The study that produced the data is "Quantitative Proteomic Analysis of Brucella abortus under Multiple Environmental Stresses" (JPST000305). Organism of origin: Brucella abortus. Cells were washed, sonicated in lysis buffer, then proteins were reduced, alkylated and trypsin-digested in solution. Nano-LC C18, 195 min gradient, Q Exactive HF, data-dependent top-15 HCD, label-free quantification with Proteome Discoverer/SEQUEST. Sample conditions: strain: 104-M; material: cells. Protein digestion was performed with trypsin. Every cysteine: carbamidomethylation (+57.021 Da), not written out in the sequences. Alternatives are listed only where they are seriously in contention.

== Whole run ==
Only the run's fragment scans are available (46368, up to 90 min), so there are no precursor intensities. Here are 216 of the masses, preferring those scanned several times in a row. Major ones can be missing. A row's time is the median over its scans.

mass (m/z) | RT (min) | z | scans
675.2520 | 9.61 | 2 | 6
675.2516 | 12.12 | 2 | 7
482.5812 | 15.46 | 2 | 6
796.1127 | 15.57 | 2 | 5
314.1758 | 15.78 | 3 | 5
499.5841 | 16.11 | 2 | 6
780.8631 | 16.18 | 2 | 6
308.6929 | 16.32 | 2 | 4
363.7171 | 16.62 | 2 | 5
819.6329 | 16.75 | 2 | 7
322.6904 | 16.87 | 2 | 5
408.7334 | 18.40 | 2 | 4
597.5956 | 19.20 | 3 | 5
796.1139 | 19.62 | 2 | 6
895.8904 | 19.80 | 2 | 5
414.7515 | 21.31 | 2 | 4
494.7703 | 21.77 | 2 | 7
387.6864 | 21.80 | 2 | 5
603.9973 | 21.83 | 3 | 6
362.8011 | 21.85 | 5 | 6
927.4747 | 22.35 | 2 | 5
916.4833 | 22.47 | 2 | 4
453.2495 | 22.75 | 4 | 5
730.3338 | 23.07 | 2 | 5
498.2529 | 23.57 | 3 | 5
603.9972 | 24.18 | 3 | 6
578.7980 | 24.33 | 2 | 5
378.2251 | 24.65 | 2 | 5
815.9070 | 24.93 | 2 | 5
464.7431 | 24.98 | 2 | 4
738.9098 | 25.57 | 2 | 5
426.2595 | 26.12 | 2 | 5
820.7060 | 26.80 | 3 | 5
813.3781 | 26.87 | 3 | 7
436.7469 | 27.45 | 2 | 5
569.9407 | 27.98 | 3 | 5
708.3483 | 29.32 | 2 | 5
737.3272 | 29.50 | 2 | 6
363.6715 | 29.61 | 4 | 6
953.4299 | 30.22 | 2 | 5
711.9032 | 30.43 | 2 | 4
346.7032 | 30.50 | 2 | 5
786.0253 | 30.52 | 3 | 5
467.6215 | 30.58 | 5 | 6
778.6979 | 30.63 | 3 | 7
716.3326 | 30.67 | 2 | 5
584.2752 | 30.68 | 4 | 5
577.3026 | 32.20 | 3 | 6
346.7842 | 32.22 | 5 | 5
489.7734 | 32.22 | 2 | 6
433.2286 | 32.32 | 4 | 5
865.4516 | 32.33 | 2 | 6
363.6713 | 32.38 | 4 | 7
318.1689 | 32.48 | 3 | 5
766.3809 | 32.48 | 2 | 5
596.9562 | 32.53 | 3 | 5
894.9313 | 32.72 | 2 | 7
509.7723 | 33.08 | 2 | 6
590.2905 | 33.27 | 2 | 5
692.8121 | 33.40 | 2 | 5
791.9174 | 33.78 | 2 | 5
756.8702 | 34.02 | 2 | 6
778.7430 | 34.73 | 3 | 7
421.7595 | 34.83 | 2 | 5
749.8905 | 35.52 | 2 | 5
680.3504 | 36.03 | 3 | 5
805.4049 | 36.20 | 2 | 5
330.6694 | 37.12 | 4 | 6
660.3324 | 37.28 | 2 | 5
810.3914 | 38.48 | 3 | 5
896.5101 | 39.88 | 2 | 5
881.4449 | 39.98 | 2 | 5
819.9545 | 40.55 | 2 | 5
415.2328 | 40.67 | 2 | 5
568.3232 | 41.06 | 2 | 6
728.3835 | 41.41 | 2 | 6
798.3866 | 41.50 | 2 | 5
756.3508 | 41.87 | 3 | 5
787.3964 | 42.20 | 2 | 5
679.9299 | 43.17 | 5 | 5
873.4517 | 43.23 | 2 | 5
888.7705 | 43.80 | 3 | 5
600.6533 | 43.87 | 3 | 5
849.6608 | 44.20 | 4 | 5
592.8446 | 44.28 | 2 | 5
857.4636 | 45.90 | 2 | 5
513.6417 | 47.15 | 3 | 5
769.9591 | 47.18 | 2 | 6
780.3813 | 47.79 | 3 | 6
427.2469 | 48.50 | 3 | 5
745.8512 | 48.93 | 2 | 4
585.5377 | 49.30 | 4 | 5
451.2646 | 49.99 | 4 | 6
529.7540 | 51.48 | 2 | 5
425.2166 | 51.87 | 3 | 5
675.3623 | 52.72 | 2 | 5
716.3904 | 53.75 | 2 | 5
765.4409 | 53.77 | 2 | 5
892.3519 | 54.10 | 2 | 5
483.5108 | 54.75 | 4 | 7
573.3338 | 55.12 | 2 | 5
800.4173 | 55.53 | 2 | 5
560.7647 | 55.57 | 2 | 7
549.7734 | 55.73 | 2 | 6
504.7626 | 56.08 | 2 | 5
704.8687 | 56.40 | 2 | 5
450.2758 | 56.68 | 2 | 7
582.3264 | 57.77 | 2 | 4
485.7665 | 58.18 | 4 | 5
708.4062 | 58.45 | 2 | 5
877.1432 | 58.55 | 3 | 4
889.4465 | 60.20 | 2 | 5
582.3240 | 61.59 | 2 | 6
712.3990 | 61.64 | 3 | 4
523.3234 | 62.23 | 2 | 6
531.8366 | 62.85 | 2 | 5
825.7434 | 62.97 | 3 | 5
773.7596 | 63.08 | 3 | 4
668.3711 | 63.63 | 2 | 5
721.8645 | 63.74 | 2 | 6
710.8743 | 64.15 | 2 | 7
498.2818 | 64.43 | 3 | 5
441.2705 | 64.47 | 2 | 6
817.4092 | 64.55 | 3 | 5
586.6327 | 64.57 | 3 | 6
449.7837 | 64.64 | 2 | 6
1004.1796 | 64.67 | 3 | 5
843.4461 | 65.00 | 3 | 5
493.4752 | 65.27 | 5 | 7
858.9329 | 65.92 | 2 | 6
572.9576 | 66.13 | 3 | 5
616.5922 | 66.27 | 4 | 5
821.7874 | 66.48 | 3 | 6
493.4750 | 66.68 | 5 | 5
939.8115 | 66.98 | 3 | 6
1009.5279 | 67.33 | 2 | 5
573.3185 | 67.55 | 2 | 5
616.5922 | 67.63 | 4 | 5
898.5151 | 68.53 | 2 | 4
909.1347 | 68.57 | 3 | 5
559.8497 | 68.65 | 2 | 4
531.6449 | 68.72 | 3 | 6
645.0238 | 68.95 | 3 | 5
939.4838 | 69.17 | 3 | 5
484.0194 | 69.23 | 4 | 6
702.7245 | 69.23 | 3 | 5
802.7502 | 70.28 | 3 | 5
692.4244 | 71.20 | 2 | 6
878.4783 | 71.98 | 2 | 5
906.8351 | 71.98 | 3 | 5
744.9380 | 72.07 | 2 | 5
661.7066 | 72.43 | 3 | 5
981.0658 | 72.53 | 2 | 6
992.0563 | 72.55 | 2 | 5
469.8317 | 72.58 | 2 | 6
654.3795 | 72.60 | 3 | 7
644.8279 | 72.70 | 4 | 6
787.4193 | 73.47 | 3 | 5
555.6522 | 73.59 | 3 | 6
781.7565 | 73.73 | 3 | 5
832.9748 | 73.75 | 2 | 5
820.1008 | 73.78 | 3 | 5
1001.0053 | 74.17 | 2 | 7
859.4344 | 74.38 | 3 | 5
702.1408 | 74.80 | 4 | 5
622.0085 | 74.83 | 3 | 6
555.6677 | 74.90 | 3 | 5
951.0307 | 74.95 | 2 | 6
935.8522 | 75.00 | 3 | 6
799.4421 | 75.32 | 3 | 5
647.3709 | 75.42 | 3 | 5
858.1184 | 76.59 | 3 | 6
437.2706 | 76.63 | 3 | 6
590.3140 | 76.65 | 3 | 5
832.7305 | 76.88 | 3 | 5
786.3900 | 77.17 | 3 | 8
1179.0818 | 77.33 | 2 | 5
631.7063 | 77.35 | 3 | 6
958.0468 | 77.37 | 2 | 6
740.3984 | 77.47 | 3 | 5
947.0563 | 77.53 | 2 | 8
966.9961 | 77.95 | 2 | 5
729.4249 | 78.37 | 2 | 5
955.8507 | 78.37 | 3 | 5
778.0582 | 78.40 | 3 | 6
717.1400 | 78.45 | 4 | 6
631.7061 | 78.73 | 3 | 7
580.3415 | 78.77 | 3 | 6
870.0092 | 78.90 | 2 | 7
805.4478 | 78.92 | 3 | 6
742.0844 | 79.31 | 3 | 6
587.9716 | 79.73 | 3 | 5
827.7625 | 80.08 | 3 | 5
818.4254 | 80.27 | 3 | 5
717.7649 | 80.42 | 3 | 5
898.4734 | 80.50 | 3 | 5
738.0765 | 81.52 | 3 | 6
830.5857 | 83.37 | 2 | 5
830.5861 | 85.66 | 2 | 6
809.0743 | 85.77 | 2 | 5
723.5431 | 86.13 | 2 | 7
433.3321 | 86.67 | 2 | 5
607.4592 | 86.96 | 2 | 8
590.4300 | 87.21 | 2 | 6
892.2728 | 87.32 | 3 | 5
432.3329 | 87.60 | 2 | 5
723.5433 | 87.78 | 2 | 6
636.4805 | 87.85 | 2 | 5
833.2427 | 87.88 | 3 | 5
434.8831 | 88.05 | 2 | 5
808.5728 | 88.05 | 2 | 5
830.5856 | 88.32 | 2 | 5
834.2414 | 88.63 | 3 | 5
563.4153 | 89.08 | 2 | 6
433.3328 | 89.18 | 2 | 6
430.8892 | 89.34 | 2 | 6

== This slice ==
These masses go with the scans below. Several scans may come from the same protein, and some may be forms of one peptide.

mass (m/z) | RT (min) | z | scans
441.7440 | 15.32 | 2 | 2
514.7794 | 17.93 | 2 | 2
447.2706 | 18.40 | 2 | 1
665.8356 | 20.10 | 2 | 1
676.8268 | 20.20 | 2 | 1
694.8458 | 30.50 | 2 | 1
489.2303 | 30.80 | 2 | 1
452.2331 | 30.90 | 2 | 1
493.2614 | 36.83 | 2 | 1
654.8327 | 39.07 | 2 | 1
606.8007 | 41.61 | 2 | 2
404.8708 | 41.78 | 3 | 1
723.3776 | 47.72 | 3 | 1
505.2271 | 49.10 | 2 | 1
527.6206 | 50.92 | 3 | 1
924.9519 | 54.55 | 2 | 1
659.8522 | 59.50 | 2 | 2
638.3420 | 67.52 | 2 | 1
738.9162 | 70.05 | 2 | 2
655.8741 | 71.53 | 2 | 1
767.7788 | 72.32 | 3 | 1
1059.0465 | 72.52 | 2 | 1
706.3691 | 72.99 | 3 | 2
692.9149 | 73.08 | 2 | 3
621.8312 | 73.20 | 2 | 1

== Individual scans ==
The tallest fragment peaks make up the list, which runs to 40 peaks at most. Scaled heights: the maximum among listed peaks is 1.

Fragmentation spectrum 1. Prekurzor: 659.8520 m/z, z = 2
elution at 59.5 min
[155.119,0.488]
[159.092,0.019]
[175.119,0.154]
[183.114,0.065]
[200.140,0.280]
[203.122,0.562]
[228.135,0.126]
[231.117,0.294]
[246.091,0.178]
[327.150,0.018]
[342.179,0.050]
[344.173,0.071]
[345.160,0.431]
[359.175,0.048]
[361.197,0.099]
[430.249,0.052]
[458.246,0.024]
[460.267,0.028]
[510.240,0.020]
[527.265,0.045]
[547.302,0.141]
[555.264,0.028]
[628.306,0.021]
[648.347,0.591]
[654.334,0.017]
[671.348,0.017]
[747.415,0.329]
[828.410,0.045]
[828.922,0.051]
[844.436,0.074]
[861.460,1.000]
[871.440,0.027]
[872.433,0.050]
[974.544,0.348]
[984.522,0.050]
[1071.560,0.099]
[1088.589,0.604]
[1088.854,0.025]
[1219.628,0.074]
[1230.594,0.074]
Candidate sequences:
* VMNINVTSVWR	0.99
Assigned peaks: 159.092 Imm-W, 175.119 y1, 200.140 internal-NI-CO, 203.122 a2, 228.135 internal-NI, 231.117 b2, 246.091 internal-MN, 327.150 b3-H2O, 342.179 internal-NIN, 344.173 y2-NH3, 345.160 b3, 359.175 internal-MNI, 361.197 y2, 430.249 a4, 458.246 b4, 460.267 y3, 547.302 y4, 555.264 b5-NH3, 648.347 y5, 654.334 b6-NH3, 747.415 y6, 844.436 y7-NH3, 861.460 y7, 974.544 y8, 1071.560 y9-NH3, 1088.589 y9, 1219.628 y10

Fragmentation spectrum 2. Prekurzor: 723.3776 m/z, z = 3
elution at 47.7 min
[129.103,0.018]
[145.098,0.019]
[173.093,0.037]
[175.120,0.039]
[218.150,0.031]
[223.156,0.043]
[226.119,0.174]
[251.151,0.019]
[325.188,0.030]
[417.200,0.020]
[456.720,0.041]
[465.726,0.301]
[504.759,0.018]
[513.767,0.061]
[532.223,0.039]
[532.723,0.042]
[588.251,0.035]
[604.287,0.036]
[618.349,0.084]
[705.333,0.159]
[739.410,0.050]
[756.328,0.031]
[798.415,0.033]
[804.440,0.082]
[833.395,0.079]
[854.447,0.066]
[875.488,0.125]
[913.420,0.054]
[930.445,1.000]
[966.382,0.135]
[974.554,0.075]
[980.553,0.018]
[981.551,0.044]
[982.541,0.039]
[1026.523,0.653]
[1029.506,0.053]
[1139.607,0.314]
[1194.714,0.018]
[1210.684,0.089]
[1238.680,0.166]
Candidate sequences:
* ATDGSRPILDIVPQTYHER	0.99
Assigned peaks: 145.098 a2, 173.093 b2, 175.120 y1, 226.119 internal-PQ, 325.188 internal-VPQ, 417.200 y6(2+), 456.720 y7-H2O(2+), 465.726 y7(2+), 504.759 b10-H2O(2+), 513.767 b10(2+), 604.287 y4, 705.333 y5, 756.328 internal-PQTYHE, 798.415 b8, 833.395 y6, 913.420 y7-NH3, 930.445 y7, 1026.523 b10, 1029.506 y8, 1139.607 b11, 1210.684 a12, 1238.680 b12
Likely co-fragmented peptide: IPGCTYCNPQVASVGLTEAK, charge 3, m/z 722.35; its peaks: 218.150 y2, 618.349 y6, 875.488 y9, 966.382 b8, 974.554 y10

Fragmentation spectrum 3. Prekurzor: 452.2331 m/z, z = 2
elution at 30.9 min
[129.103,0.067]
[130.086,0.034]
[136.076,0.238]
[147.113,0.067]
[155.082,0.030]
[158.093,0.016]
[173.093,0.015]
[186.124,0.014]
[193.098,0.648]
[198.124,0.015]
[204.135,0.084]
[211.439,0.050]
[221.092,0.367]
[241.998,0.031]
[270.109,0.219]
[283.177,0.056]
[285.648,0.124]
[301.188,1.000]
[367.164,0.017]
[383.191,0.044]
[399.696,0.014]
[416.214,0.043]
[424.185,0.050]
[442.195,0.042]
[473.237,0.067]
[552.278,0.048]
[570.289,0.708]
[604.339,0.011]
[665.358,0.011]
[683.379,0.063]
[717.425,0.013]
Candidate sequences:
* GYLPGDPGK	0.99
Assigned peaks: 129.103 y1-H2O, 130.086 y1-NH3, 136.076 Imm-Y, 147.113 y1, 155.082 internal-PG, 186.124 y2-H2O, 193.098 a2, 204.135 y2, 221.092 b2, 270.109 internal-PGD, 283.177 y3-H2O, 285.648 y6(2+), 301.188 y3, 367.164 internal-PGDP, 383.191 internal-LPGD, 416.214 y4, 424.185 internal-PGDPG, 473.237 y5, 552.278 y6-H2O, 570.289 y6, 665.358 y7-H2O, 683.379 y7

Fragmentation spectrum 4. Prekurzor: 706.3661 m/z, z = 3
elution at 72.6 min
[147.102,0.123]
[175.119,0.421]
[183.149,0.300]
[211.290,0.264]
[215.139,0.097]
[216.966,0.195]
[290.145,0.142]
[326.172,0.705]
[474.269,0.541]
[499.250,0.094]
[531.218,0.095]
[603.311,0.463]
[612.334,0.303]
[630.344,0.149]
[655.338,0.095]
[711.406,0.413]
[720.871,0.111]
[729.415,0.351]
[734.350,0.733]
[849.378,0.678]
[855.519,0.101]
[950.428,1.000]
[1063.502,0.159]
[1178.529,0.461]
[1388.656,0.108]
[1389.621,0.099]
Candidate sequences:
* LGSSATLVPLDITDMEALDR	0.99
Assigned peaks: 175.119 y1, 215.139 internal-TL, 290.145 y2, 326.172 internal-PLD, 474.269 y4, 499.250 b6-H2O, 603.311 y5, 612.334 b7-H2O, 630.344 b7, 711.406 b8-H2O, 729.415 b8, 734.350 y6, 849.378 y7, 950.428 y8, 1063.502 y9, 1178.529 y10, 1388.656 y12

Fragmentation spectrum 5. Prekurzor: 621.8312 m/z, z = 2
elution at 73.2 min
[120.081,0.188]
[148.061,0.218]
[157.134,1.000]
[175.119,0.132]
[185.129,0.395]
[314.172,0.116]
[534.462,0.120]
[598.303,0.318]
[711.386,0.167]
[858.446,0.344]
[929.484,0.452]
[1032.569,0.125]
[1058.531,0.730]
Candidate sequences:
* AIEAFLFFER	0.99
Assigned peaks: 120.081 Imm-F, 157.134 a2, 175.119 y1, 185.129 b2, 314.172 b3, 598.303 y4, 711.386 y5, 858.446 y6, 929.484 y7, 1058.531 y8

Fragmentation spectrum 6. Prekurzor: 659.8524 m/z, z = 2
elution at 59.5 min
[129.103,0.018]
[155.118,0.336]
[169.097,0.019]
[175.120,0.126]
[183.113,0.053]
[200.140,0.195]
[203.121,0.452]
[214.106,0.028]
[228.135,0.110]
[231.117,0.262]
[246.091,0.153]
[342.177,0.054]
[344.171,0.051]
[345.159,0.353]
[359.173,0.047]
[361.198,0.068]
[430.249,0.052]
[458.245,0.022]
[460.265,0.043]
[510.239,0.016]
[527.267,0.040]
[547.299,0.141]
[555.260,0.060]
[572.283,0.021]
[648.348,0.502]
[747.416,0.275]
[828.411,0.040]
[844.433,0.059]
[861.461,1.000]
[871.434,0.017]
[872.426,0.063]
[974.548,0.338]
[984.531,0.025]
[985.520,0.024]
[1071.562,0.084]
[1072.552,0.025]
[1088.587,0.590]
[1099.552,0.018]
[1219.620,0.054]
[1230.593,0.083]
Same precursor as scan 1 and at about the same time. Recurring here: that scan's y3, y4, y5, y6, y7, y8, y9 and y10.
Candidate sequences:
* VMNINVTSVWR	0.99
Assigned peaks: 175.120 y1, 200.140 internal-NI-CO, 203.121 a2, 228.135 internal-NI, 231.117 b2, 246.091 internal-MN, 342.177 internal-NIN, 344.171 y2-NH3, 345.159 b3, 359.173 internal-MNI, 361.198 y2, 430.249 a4, 458.245 b4, 460.265 y3, 547.299 y4, 555.260 b5-NH3, 572.283 b5, 648.348 y5, 747.416 y6, 844.433 y7-NH3, 861.461 y7, 974.548 y8, 1071.562 y9-NH3, 1088.587 y9, 1219.620 y10

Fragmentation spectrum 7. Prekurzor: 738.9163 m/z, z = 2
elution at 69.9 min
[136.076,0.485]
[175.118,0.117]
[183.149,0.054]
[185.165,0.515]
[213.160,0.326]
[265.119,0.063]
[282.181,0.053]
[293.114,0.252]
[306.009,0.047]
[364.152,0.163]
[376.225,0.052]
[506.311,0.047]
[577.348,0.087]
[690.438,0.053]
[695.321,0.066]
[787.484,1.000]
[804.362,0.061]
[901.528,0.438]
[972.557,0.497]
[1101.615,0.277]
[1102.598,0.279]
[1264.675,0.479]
Candidate sequences:
* LVYEANPIAFLAR	0.99
Assigned peaks: 136.076 Imm-Y, 175.118 y1, 185.165 a2, 213.160 b2, 265.119 internal-YE-CO, 282.181 internal-PIA, 293.114 internal-YE, 364.152 internal-YEA, 376.225 b3, 506.311 y4, 577.348 y5, 690.438 y6, 787.484 y7, 901.528 y8, 972.557 y9, 1101.615 y10, 1264.675 y11

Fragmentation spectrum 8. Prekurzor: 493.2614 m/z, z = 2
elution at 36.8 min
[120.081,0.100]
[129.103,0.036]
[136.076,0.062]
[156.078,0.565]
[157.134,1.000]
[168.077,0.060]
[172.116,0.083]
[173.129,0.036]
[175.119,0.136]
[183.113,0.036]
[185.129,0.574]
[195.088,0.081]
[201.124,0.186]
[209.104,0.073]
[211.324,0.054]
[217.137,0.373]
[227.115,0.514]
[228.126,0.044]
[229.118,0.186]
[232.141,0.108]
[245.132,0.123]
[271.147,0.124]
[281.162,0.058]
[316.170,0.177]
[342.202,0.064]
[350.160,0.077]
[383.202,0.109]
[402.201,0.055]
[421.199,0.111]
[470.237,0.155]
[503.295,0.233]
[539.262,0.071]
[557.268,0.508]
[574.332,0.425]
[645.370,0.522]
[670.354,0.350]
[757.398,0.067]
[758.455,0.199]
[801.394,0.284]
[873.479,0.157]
Candidate sequences:
* AIMLSSGVAH	0.99
Assigned peaks: 156.078 y1, 157.134 a2, 173.129 internal-LS-CO, 183.113 internal-LS-H2O, 185.129 b2, 201.124 internal-LS, 209.104 y2-H2O, 217.137 internal-IM-CO, 227.115 y2, 245.132 internal-IM, 316.170 b3, 383.202 y4, 470.237 y5, 539.262 y6-H2O, 557.268 y6, 670.354 y7, 801.394 y8

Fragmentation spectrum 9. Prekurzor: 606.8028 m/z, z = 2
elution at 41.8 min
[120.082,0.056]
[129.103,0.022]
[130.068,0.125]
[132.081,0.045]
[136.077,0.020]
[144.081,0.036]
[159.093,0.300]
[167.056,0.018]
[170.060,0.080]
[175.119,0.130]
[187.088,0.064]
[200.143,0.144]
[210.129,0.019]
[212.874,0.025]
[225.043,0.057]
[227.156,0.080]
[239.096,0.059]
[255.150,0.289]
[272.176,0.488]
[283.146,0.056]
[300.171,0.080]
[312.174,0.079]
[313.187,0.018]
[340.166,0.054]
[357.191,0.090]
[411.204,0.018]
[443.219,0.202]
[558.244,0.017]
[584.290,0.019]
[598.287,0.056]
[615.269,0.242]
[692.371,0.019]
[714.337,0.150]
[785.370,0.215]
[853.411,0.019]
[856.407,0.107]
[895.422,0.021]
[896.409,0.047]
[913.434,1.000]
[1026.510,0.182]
Candidate sequences:
* WLGAAVGDMHR	0.99
Assigned peaks: 159.093 Imm-W, 175.119 y1, 272.176 a2, 300.171 b2, 312.174 y2, 313.187 internal-LGAA, 357.191 b3, 443.219 y3, 558.244 y4, 598.287 prec-NH3(2+), 615.269 y5, 714.337 y6, 785.370 y7, 856.407 y8, 895.422 y9-H2O, 896.409 y9-NH3, 913.434 y9, 1026.510 y10

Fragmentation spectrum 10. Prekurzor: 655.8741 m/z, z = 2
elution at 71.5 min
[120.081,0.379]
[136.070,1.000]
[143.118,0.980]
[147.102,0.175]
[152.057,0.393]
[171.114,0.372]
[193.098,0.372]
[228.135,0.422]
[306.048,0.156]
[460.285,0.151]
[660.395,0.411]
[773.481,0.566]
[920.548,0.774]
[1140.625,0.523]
Candidate sequences:
* GIGYFLSLELAK	0.99
Assigned peaks: 120.081 Imm-F, 143.118 a2, 171.114 b2, 228.135 b3, 460.285 y4, 660.395 y6, 773.481 y7, 920.548 y8, 1140.625 y10

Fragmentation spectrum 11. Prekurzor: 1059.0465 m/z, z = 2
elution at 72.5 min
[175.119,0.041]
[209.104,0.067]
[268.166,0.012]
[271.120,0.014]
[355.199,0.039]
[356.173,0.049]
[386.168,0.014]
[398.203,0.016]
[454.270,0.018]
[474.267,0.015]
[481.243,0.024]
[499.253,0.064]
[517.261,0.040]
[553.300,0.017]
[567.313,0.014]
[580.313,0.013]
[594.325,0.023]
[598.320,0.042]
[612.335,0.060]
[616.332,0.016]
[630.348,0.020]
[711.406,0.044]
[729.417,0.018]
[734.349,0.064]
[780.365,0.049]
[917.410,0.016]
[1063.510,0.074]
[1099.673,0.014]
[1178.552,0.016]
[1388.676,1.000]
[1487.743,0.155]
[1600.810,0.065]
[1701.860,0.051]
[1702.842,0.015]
The same neutral mass as scan 4, in a different charge state and at about the same time. The peaks in common include scan 4's b7, b8, y1, y4, y6, y9, y10 and y12.
Candidate sequences:
* LGSSATLVPLDITDMEALDR	0.90
Assigned peaks: 175.119 y1, 398.203 b5-H2O, 474.267 y4, 499.253 b6-H2O, 517.261 b6, 612.335 b7-H2O, 630.348 b7, 711.406 b8-H2O, 729.417 b8, 734.349 y6, 1063.510 y9, 1178.552 y10, 1388.676 y12, 1487.743 y13, 1600.810 y14, 1701.860 y15

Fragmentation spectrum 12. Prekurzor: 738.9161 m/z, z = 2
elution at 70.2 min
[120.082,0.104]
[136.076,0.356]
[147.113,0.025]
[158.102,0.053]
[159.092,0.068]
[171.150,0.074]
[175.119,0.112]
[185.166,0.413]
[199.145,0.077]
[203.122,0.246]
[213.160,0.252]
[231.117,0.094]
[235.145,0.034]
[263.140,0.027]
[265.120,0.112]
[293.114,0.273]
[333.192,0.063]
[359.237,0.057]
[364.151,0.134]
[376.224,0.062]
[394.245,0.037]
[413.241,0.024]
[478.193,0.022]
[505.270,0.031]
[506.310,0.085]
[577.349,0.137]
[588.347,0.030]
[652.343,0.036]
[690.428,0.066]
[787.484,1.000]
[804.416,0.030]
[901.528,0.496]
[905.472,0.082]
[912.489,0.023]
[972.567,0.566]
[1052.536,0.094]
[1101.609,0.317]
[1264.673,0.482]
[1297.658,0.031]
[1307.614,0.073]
Same precursor as scan 7 and at about the same time. Recurring here: scan 7's y4, y5, y6, y7, y8, y9, y10 and y11.
Candidate sequences:
* LVYEANPIAFLAR	0.99
Assigned peaks: 120.082 Imm-F, 136.076 Imm-Y, 175.119 y1, 185.166 a2, 213.160 b2, 235.145 internal-VY-CO, 263.140 internal-VY, 265.120 internal-YE-CO, 293.114 internal-YE, 359.237 y3, 364.151 internal-YEA, 376.224 b3, 394.245 y7(2+), 478.193 internal-YEAN, 505.270 b4, 506.310 y4, 577.349 y5, 690.428 y6, 787.484 y7, 901.528 y8, 972.567 y9, 1101.609 y10, 1264.673 y11

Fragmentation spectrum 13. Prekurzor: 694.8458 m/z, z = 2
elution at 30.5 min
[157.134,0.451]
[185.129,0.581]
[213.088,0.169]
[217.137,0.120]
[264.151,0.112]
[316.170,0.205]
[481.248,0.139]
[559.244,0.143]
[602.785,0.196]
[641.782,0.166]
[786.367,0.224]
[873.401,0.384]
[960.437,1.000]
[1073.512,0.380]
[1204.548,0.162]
Relative to scan 8, the neutral mass is about 403.17 Da heavier. The peaks in common include scan 8's b2 and b3. Moved by the same mass: that scan's y1 to 559.244 (y4 here), y4 to 786.367 (y7 here), y5 to 873.401 (y8 here), y6 to 960.437 (y9 here), y7 to 1073.512 (y10 here).
Candidate sequences:
* AIMLSSGVAHSCR	0.99
Assigned peaks: 157.134 a2, 185.129 b2, 316.170 b3, 559.244 y4, 602.785 y11(2+), 786.367 y7, 873.401 y8, 960.437 y9, 1073.512 y10, 1204.548 y11

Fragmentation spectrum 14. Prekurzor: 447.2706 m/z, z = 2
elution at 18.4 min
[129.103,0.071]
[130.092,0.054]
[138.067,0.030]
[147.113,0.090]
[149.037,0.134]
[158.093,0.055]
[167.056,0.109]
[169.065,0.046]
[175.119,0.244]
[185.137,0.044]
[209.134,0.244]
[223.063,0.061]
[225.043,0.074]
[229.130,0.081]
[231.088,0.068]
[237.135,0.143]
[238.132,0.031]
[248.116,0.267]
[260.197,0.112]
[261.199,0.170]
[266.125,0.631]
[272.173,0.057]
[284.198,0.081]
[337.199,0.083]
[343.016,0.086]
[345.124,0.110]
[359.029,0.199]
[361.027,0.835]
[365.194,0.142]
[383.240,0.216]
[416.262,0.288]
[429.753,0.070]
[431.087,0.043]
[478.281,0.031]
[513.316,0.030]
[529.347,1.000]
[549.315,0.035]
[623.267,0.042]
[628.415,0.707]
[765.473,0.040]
Candidate sequences:
* GAHVIAVAR	0.99
Assigned peaks: 158.093 y1-NH3, 175.119 y1, 229.130 y2-NH3, 237.135 internal-HV, 238.132 a3, 248.116 b3-H2O, 266.125 b3, 284.198 internal-VIA, 337.199 a4, 365.194 b4, 383.240 y7(2+), 416.262 y4, 478.281 b5, 529.347 y5, 549.315 b6, 628.415 y6, 765.473 y7

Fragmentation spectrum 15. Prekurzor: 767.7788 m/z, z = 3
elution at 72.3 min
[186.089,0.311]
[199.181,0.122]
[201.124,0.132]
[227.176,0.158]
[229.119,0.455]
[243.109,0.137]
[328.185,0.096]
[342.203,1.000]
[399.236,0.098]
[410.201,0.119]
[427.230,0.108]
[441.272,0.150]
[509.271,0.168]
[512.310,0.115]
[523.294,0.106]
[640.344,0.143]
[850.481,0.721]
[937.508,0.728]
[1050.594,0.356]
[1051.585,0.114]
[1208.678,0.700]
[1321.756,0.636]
Candidate sequences:
* LDILVANAGILGTISPIGHVEAK	0.90
Assigned peaks: 186.089 internal-AN, 199.181 internal-IL-CO, 201.124 a2, 227.176 internal-IL, 229.119 b2, 243.109 internal-NAG, 342.203 b3, 441.272 internal-DILV, 640.344 y6, 850.481 y8, 937.508 y9, 1050.594 y10, 1208.678 y12, 1321.756 y13

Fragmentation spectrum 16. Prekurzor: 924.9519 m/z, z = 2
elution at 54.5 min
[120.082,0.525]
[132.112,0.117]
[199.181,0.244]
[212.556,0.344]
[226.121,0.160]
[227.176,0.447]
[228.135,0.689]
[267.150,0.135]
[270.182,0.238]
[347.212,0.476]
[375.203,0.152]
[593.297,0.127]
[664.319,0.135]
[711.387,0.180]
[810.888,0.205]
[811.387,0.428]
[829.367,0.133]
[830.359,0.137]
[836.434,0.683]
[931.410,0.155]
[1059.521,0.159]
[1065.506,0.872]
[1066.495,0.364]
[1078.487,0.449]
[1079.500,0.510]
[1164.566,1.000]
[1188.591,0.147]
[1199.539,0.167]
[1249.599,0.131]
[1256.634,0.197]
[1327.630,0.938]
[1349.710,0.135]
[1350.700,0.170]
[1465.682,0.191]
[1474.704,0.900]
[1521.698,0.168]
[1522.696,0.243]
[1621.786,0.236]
Candidate sequences:
* GGLFFYVNDSRPGYEK	0.90
Assigned peaks: 120.082 Imm-F, 228.135 b3, 347.212 a4, 375.203 b4, 593.297 y5, 664.319 y11(2+), 811.387 y13(2+), 836.434 y7, 1065.506 y9, 1164.566 y10, 1327.630 y11, 1474.704 y12, 1621.786 y13

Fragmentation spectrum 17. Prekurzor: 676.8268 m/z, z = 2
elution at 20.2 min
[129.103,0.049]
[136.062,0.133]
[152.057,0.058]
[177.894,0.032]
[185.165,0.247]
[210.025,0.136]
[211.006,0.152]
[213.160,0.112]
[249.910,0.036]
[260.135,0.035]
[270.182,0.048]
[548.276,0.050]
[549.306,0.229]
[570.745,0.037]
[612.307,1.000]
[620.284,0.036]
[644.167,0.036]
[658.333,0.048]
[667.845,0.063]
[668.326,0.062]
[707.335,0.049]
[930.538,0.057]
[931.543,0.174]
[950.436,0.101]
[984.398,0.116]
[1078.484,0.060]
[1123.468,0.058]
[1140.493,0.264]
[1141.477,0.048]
Candidate sequences:
* LVGVNSDQDQQK, carrying a sodium ion in place of a proton (+21.982 Da) at an undetermined site	0.90
Assigned peaks: 129.103 y1-H2O, 185.165 a2, 213.160 b2, 270.182 b3, 570.745 y10(2+), 620.284 y11(2+), 707.335 b7, 984.398 y8, 1078.484 b10, 1123.468 y10-NH3, 1140.493 y10

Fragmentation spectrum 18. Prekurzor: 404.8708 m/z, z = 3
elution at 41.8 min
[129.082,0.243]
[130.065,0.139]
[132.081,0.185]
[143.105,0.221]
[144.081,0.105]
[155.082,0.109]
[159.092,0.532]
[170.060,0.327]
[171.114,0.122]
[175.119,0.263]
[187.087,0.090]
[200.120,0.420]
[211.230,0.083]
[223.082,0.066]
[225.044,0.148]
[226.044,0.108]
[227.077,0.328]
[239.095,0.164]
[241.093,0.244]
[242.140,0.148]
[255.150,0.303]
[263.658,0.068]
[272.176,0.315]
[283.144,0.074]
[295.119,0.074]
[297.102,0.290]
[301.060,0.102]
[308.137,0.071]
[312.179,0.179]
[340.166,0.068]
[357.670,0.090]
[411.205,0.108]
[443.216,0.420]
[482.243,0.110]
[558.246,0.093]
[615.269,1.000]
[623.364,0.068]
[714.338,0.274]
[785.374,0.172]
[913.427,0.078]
The same neutral mass as scan 9, in a different charge state and at about the same time. Recurring here: scan 9's y1, y2, y3, y4, y5, y6, y7 and y9.
Candidate sequences:
* WLGAAVGDMHR	0.99
Assigned peaks: 159.092 Imm-W, 171.114 internal-LG, 175.119 y1, 272.176 a2, 308.137 y5(2+), 312.179 y2, 357.670 y6(2+), 443.216 y3, 558.246 y4, 615.269 y5, 714.338 y6, 785.374 y7, 913.427 y9

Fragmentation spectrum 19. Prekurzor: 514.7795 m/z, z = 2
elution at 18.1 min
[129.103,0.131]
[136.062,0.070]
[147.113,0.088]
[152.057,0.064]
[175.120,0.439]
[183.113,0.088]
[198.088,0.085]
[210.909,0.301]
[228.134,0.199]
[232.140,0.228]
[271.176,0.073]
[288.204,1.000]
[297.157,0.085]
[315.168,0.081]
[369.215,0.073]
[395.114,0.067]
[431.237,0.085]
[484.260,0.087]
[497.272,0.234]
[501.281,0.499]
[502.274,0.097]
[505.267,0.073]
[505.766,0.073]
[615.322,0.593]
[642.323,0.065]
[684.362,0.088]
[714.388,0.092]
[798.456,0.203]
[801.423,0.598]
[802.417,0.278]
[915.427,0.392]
Candidate sequences:
* INSVNPGATR	0.99
Assigned peaks: 175.120 y1, 228.134 b2, 297.157 b3-H2O, 315.168 b3, 484.260 y5-NH3, 501.281 y5, 505.766 prec-H2O(2+), 615.322 y6, 714.388 y7, 801.423 y8

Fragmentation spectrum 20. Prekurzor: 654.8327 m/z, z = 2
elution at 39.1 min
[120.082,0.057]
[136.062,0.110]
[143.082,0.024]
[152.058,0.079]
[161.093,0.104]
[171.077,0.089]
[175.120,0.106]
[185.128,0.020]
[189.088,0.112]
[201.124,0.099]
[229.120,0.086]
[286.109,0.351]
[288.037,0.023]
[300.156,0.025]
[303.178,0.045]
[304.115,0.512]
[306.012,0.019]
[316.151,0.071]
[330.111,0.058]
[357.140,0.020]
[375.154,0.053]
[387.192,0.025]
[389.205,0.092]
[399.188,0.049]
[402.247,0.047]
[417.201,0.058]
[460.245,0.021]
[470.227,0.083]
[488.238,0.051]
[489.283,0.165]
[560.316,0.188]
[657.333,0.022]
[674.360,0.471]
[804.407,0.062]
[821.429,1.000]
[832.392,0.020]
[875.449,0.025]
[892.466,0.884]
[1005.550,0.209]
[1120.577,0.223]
Candidate sequences:
* TSDLAFNASVQR	0.99
Assigned peaks: 120.082 Imm-F, 161.093 a2, 171.077 b2-H2O, 175.120 y1, 185.128 internal-LA, 189.088 b2, 201.124 internal-DL-CO, 229.120 internal-DL, 300.156 internal-DLA, 303.178 y2, 304.115 b3, 316.151 internal-SDL, 389.205 a4, 399.188 b4-H2O, 402.247 y3, 417.201 b4, 460.245 a5, 470.227 b5-H2O, 488.238 b5, 489.283 y4, 560.316 y5, 657.333 y6-NH3, 674.360 y6, 804.407 y7-NH3, 821.429 y7, 892.466 y8, 1005.550 y9, 1120.577 y10

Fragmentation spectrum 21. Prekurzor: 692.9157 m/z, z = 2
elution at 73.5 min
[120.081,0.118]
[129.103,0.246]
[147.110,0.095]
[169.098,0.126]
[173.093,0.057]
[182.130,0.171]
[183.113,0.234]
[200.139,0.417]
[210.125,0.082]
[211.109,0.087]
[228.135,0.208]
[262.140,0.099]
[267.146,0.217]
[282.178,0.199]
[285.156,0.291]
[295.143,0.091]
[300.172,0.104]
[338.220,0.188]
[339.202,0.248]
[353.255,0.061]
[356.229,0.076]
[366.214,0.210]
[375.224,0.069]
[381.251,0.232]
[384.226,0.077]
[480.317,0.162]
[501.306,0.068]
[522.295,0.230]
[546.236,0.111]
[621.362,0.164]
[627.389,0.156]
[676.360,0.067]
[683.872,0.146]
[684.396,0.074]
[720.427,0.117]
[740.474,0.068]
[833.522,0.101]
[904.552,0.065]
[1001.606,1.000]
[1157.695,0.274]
Candidate sequences: no confident match

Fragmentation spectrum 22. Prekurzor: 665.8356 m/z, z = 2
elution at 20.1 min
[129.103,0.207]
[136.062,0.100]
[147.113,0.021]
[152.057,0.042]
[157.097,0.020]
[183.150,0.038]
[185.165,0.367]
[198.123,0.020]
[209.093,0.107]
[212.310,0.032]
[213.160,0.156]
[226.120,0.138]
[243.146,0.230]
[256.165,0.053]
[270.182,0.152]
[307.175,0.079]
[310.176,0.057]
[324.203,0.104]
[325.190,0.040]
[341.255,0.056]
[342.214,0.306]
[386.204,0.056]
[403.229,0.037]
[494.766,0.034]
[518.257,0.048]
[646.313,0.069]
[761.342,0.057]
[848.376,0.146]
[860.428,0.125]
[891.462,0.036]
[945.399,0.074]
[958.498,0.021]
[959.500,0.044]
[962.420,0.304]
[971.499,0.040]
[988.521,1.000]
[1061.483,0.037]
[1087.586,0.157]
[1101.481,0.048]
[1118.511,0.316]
Relative to scan 17, the neutral mass is about 21.98 Da lighter. The peaks in common include that scan's b2 and b3. Moved by the same mass: scan 17's y8 to 962.420, y10 to 1118.511.
Candidate sequences:
* LVGVNSDQDQQK	0.99
Assigned peaks: 129.103 y1-H2O, 147.113 y1, 185.165 a2, 213.160 b2, 256.165 internal-VGV, 270.182 b3, 386.204 y3-NH3, 403.229 y3, 518.257 y4, 646.313 y5, 761.342 y6, 848.376 y7, 945.399 y8-NH3, 962.420 y8, 1061.483 y9, 1101.481 y10-NH3, 1118.511 y10

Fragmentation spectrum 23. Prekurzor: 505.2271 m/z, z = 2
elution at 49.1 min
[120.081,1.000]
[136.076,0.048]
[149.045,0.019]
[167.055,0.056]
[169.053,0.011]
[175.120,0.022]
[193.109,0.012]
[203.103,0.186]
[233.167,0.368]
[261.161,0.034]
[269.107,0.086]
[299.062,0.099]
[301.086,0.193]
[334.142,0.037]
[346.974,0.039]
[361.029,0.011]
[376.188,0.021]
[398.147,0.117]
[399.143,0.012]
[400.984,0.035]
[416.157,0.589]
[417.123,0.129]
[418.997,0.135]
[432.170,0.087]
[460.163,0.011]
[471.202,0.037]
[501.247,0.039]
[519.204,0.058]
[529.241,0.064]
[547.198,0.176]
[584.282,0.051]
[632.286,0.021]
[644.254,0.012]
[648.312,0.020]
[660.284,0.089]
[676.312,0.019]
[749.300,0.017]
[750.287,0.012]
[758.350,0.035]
Candidate sequences:
* FLDYHMPS	0.99
Assigned peaks: 120.081 Imm-F, 136.076 Imm-Y, 203.103 y2, 233.167 a2, 261.161 b2, 269.107 internal-HM, 334.142 y3, 376.188 b3, 416.157 internal-DYH, 432.170 internal-YHM, 471.202 y4, 529.241 internal-LDYH, 547.198 internal-DYHM, 648.312 a5, 676.312 b5, 749.300 y6

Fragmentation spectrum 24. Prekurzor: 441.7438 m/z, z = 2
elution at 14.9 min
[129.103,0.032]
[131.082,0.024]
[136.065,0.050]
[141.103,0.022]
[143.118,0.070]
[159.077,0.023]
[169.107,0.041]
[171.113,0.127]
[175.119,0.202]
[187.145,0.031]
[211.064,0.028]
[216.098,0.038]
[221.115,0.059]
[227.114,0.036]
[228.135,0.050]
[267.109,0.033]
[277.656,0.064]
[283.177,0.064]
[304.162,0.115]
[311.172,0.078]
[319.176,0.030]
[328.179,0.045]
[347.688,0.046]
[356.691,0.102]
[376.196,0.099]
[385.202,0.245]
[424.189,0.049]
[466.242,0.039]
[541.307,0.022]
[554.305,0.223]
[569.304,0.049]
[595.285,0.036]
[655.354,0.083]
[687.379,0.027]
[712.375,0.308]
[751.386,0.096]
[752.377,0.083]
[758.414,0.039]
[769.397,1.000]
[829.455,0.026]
Candidate sequences:
* LGGTIHER	0.99
Assigned peaks: 131.082 internal-GT-CO, 143.118 a2, 159.077 internal-GT, 171.113 b2, 175.119 y1, 216.098 internal-GGT, 228.135 b3, 267.109 internal-HE, 277.656 y4(2+), 304.162 y2, 311.172 b4-H2O, 319.176 y5-H2O(2+), 328.179 y5(2+), 347.688 y6-H2O(2+), 356.691 y6(2+), 376.196 y7-H2O(2+), 385.202 y7(2+), 554.305 y4, 655.354 y5, 712.375 y6, 751.386 y7-H2O, 752.377 y7-NH3, 769.397 y7

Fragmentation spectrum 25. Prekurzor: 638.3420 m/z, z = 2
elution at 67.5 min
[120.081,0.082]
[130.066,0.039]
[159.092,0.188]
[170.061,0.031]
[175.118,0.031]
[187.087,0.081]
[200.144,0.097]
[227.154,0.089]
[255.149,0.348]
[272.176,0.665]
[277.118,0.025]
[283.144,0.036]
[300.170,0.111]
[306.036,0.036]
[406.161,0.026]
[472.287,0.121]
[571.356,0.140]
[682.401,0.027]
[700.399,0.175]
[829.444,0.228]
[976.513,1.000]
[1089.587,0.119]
Candidate sequences:
* WIFEEVSLPR	0.99
Assigned peaks: 120.081 Imm-F, 159.092 Imm-W, 175.118 y1, 255.149 y2-NH3, 272.176 y2, 277.118 internal-FE, 300.170 b2, 406.161 internal-FEE, 472.287 y4, 571.356 y5, 700.399 y6, 829.444 y7, 976.513 y8, 1089.587 y9

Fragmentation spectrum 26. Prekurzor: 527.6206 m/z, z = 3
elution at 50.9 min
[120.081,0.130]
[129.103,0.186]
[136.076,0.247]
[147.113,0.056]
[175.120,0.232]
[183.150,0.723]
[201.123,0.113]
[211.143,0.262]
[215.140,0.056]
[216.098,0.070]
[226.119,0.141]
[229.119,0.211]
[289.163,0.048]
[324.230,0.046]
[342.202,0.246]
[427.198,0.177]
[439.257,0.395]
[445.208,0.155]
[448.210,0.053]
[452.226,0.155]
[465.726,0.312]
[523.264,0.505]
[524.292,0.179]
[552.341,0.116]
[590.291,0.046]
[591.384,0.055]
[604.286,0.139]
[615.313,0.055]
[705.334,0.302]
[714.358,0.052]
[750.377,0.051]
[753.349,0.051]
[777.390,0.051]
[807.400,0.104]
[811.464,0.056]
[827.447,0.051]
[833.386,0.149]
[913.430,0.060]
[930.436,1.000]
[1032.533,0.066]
Relative to scan 2, this peptide measures about 587.27 Da lighter. Recurring here: that scan's y1, y4, y5, y6 and y7(2+). Shifted by that mass: that scan's b8 to 211.143 (b2 here), b10 to 439.257 (b4 here), b11 to 552.341 (b5 here).
Candidate sequences:
* PILDIVPQTYHER	0.99
Assigned peaks: 136.076 Imm-Y, 175.120 y1, 183.150 a2, 201.123 internal-LD-CO, 211.143 b2, 226.119 internal-PQ, 229.119 internal-LD, 324.230 b3, 342.202 internal-ILD, 439.257 b4, 465.726 y7(2+), 552.341 b5, 604.286 y4, 705.334 y5, 833.386 y6

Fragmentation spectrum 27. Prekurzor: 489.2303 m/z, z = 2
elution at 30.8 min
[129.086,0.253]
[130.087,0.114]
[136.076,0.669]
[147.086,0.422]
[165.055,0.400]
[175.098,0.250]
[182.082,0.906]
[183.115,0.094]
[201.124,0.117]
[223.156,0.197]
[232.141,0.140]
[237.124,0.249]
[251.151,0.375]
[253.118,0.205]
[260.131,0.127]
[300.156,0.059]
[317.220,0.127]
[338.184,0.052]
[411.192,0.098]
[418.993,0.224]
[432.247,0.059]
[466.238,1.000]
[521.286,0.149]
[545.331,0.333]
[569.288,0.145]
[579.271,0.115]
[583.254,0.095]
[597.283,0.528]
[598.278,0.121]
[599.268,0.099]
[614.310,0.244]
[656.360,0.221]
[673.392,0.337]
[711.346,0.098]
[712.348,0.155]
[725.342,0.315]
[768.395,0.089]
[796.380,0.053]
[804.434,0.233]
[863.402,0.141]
Candidate sequences:
* HLSAGMQAY	0.99
Assigned peaks: 136.076 Imm-Y, 182.082 y1, 183.115 internal-LS-H2O, 201.124 internal-LS, 223.156 a2, 251.151 b2, 253.118 y2, 338.184 b3, 466.238 b5, 569.288 a6, 579.271 b6-H2O, 597.283 b6, 725.342 b7, 796.380 b8

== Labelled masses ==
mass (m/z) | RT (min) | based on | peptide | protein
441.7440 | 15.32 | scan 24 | LGGTIHER | Oxidoreductase, short-chain dehydrogenase/reductase family (Q57ES2)
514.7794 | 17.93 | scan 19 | INSVNPGATR | Oxidoreductase, short-chain dehydrogenase/reductase family (Q57ES2)
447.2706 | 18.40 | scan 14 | GAHVIAVAR | Oxidoreductase, short-chain dehydrogenase/reductase family (Q57ES2)
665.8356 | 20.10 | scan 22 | LVGVNSDQDQQK | fbp
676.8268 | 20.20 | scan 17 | LVGVNSDQDQQK and a sodium ion in place of a proton (+21.982 Da), position not fixed by the fragments | fbp
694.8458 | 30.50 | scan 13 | AIMLSSGVAHSCR | Oxidoreductase, short-chain dehydrogenase/reductase family (Q57ES2)
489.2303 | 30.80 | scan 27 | HLSAGMQAY | fbp
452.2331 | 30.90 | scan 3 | GYLPGDPGK | fbp
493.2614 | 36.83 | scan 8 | AIMLSSGVAH | Oxidoreductase, short-chain dehydrogenase/reductase family (Q57ES2)
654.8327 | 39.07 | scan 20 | TSDLAFNASVQR | fbp
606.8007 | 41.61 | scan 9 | WLGAAVGDMHR | fbp
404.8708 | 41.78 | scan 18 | WLGAAVGDMHR | fbp
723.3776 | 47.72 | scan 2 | ATDGSRPILDIVPQTYHER | fbp
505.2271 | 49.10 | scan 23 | FLDYHMPS | Oxidoreductase, short-chain dehydrogenase/reductase family (Q57ES2)
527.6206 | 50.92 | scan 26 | PILDIVPQTYHER | fbp
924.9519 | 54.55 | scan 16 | GGLFFYVNDSRPGYEK | fbp
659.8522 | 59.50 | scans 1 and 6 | VMNINVTSVWR | Oxidoreductase, short-chain dehydrogenase/reductase family (Q57ES2)
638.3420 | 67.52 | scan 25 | WIFEEVSLPR | HPr kinase/phosphorylase C-terminal domain-containing protein (Q57AG7)
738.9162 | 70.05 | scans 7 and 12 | LVYEANPIAFLAR | fbp
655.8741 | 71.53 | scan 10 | GIGYFLSLELAK | Oxidoreductase, short-chain dehydrogenase/reductase family (Q57ES2)
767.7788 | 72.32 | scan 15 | LDILVANAGILGTISPIGHVEAK | Oxidoreductase, short-chain dehydrogenase/reductase family (Q57ES2)
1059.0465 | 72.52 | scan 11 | LGSSATLVPLDITDMEALDR | Oxidoreductase, short-chain dehydrogenase/reductase family (Q57ES2)
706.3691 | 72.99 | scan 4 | LGSSATLVPLDITDMEALDR | Oxidoreductase, short-chain dehydrogenase/reductase family (Q57ES2)
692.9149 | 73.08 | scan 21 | unknown | -
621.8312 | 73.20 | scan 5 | AIEAFLFFER | HPr kinase/phosphorylase C-terminal domain-containing protein (Q57AG7)

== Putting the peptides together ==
- Scans 1, 4, 6, 8, 10, 11, 13, 14, 15, 19, 23 and 24: 10 peptides of Oxidoreductase, short-chain dehydrogenase/reductase family (BruAb1_0467, Q57ES2). These scans cover residues 18-29, 31-39, 54-81, 85-107, 112-122, 139-151, 182-191 and 239-246 of its 246 residues.
- Scans 2, 3, 7, 9, 12, 16, 17, 18, 20, 22, 26 and 27: 9 peptides of Fructose-1,6-bisphosphatase class 1 (fbp, Q578Z3). These scans cover residues 62-82, 209-229, 249-259, 264-279, 284-296 and 302-320 of its 340 residues.
- Scans 5 and 25: 2 peptides of HPr kinase/phosphorylase C-terminal domain-containing protein (BruAb1_2067, Q57AG7). These scans cover residues 118-127 and 145-154 of its 159 residues.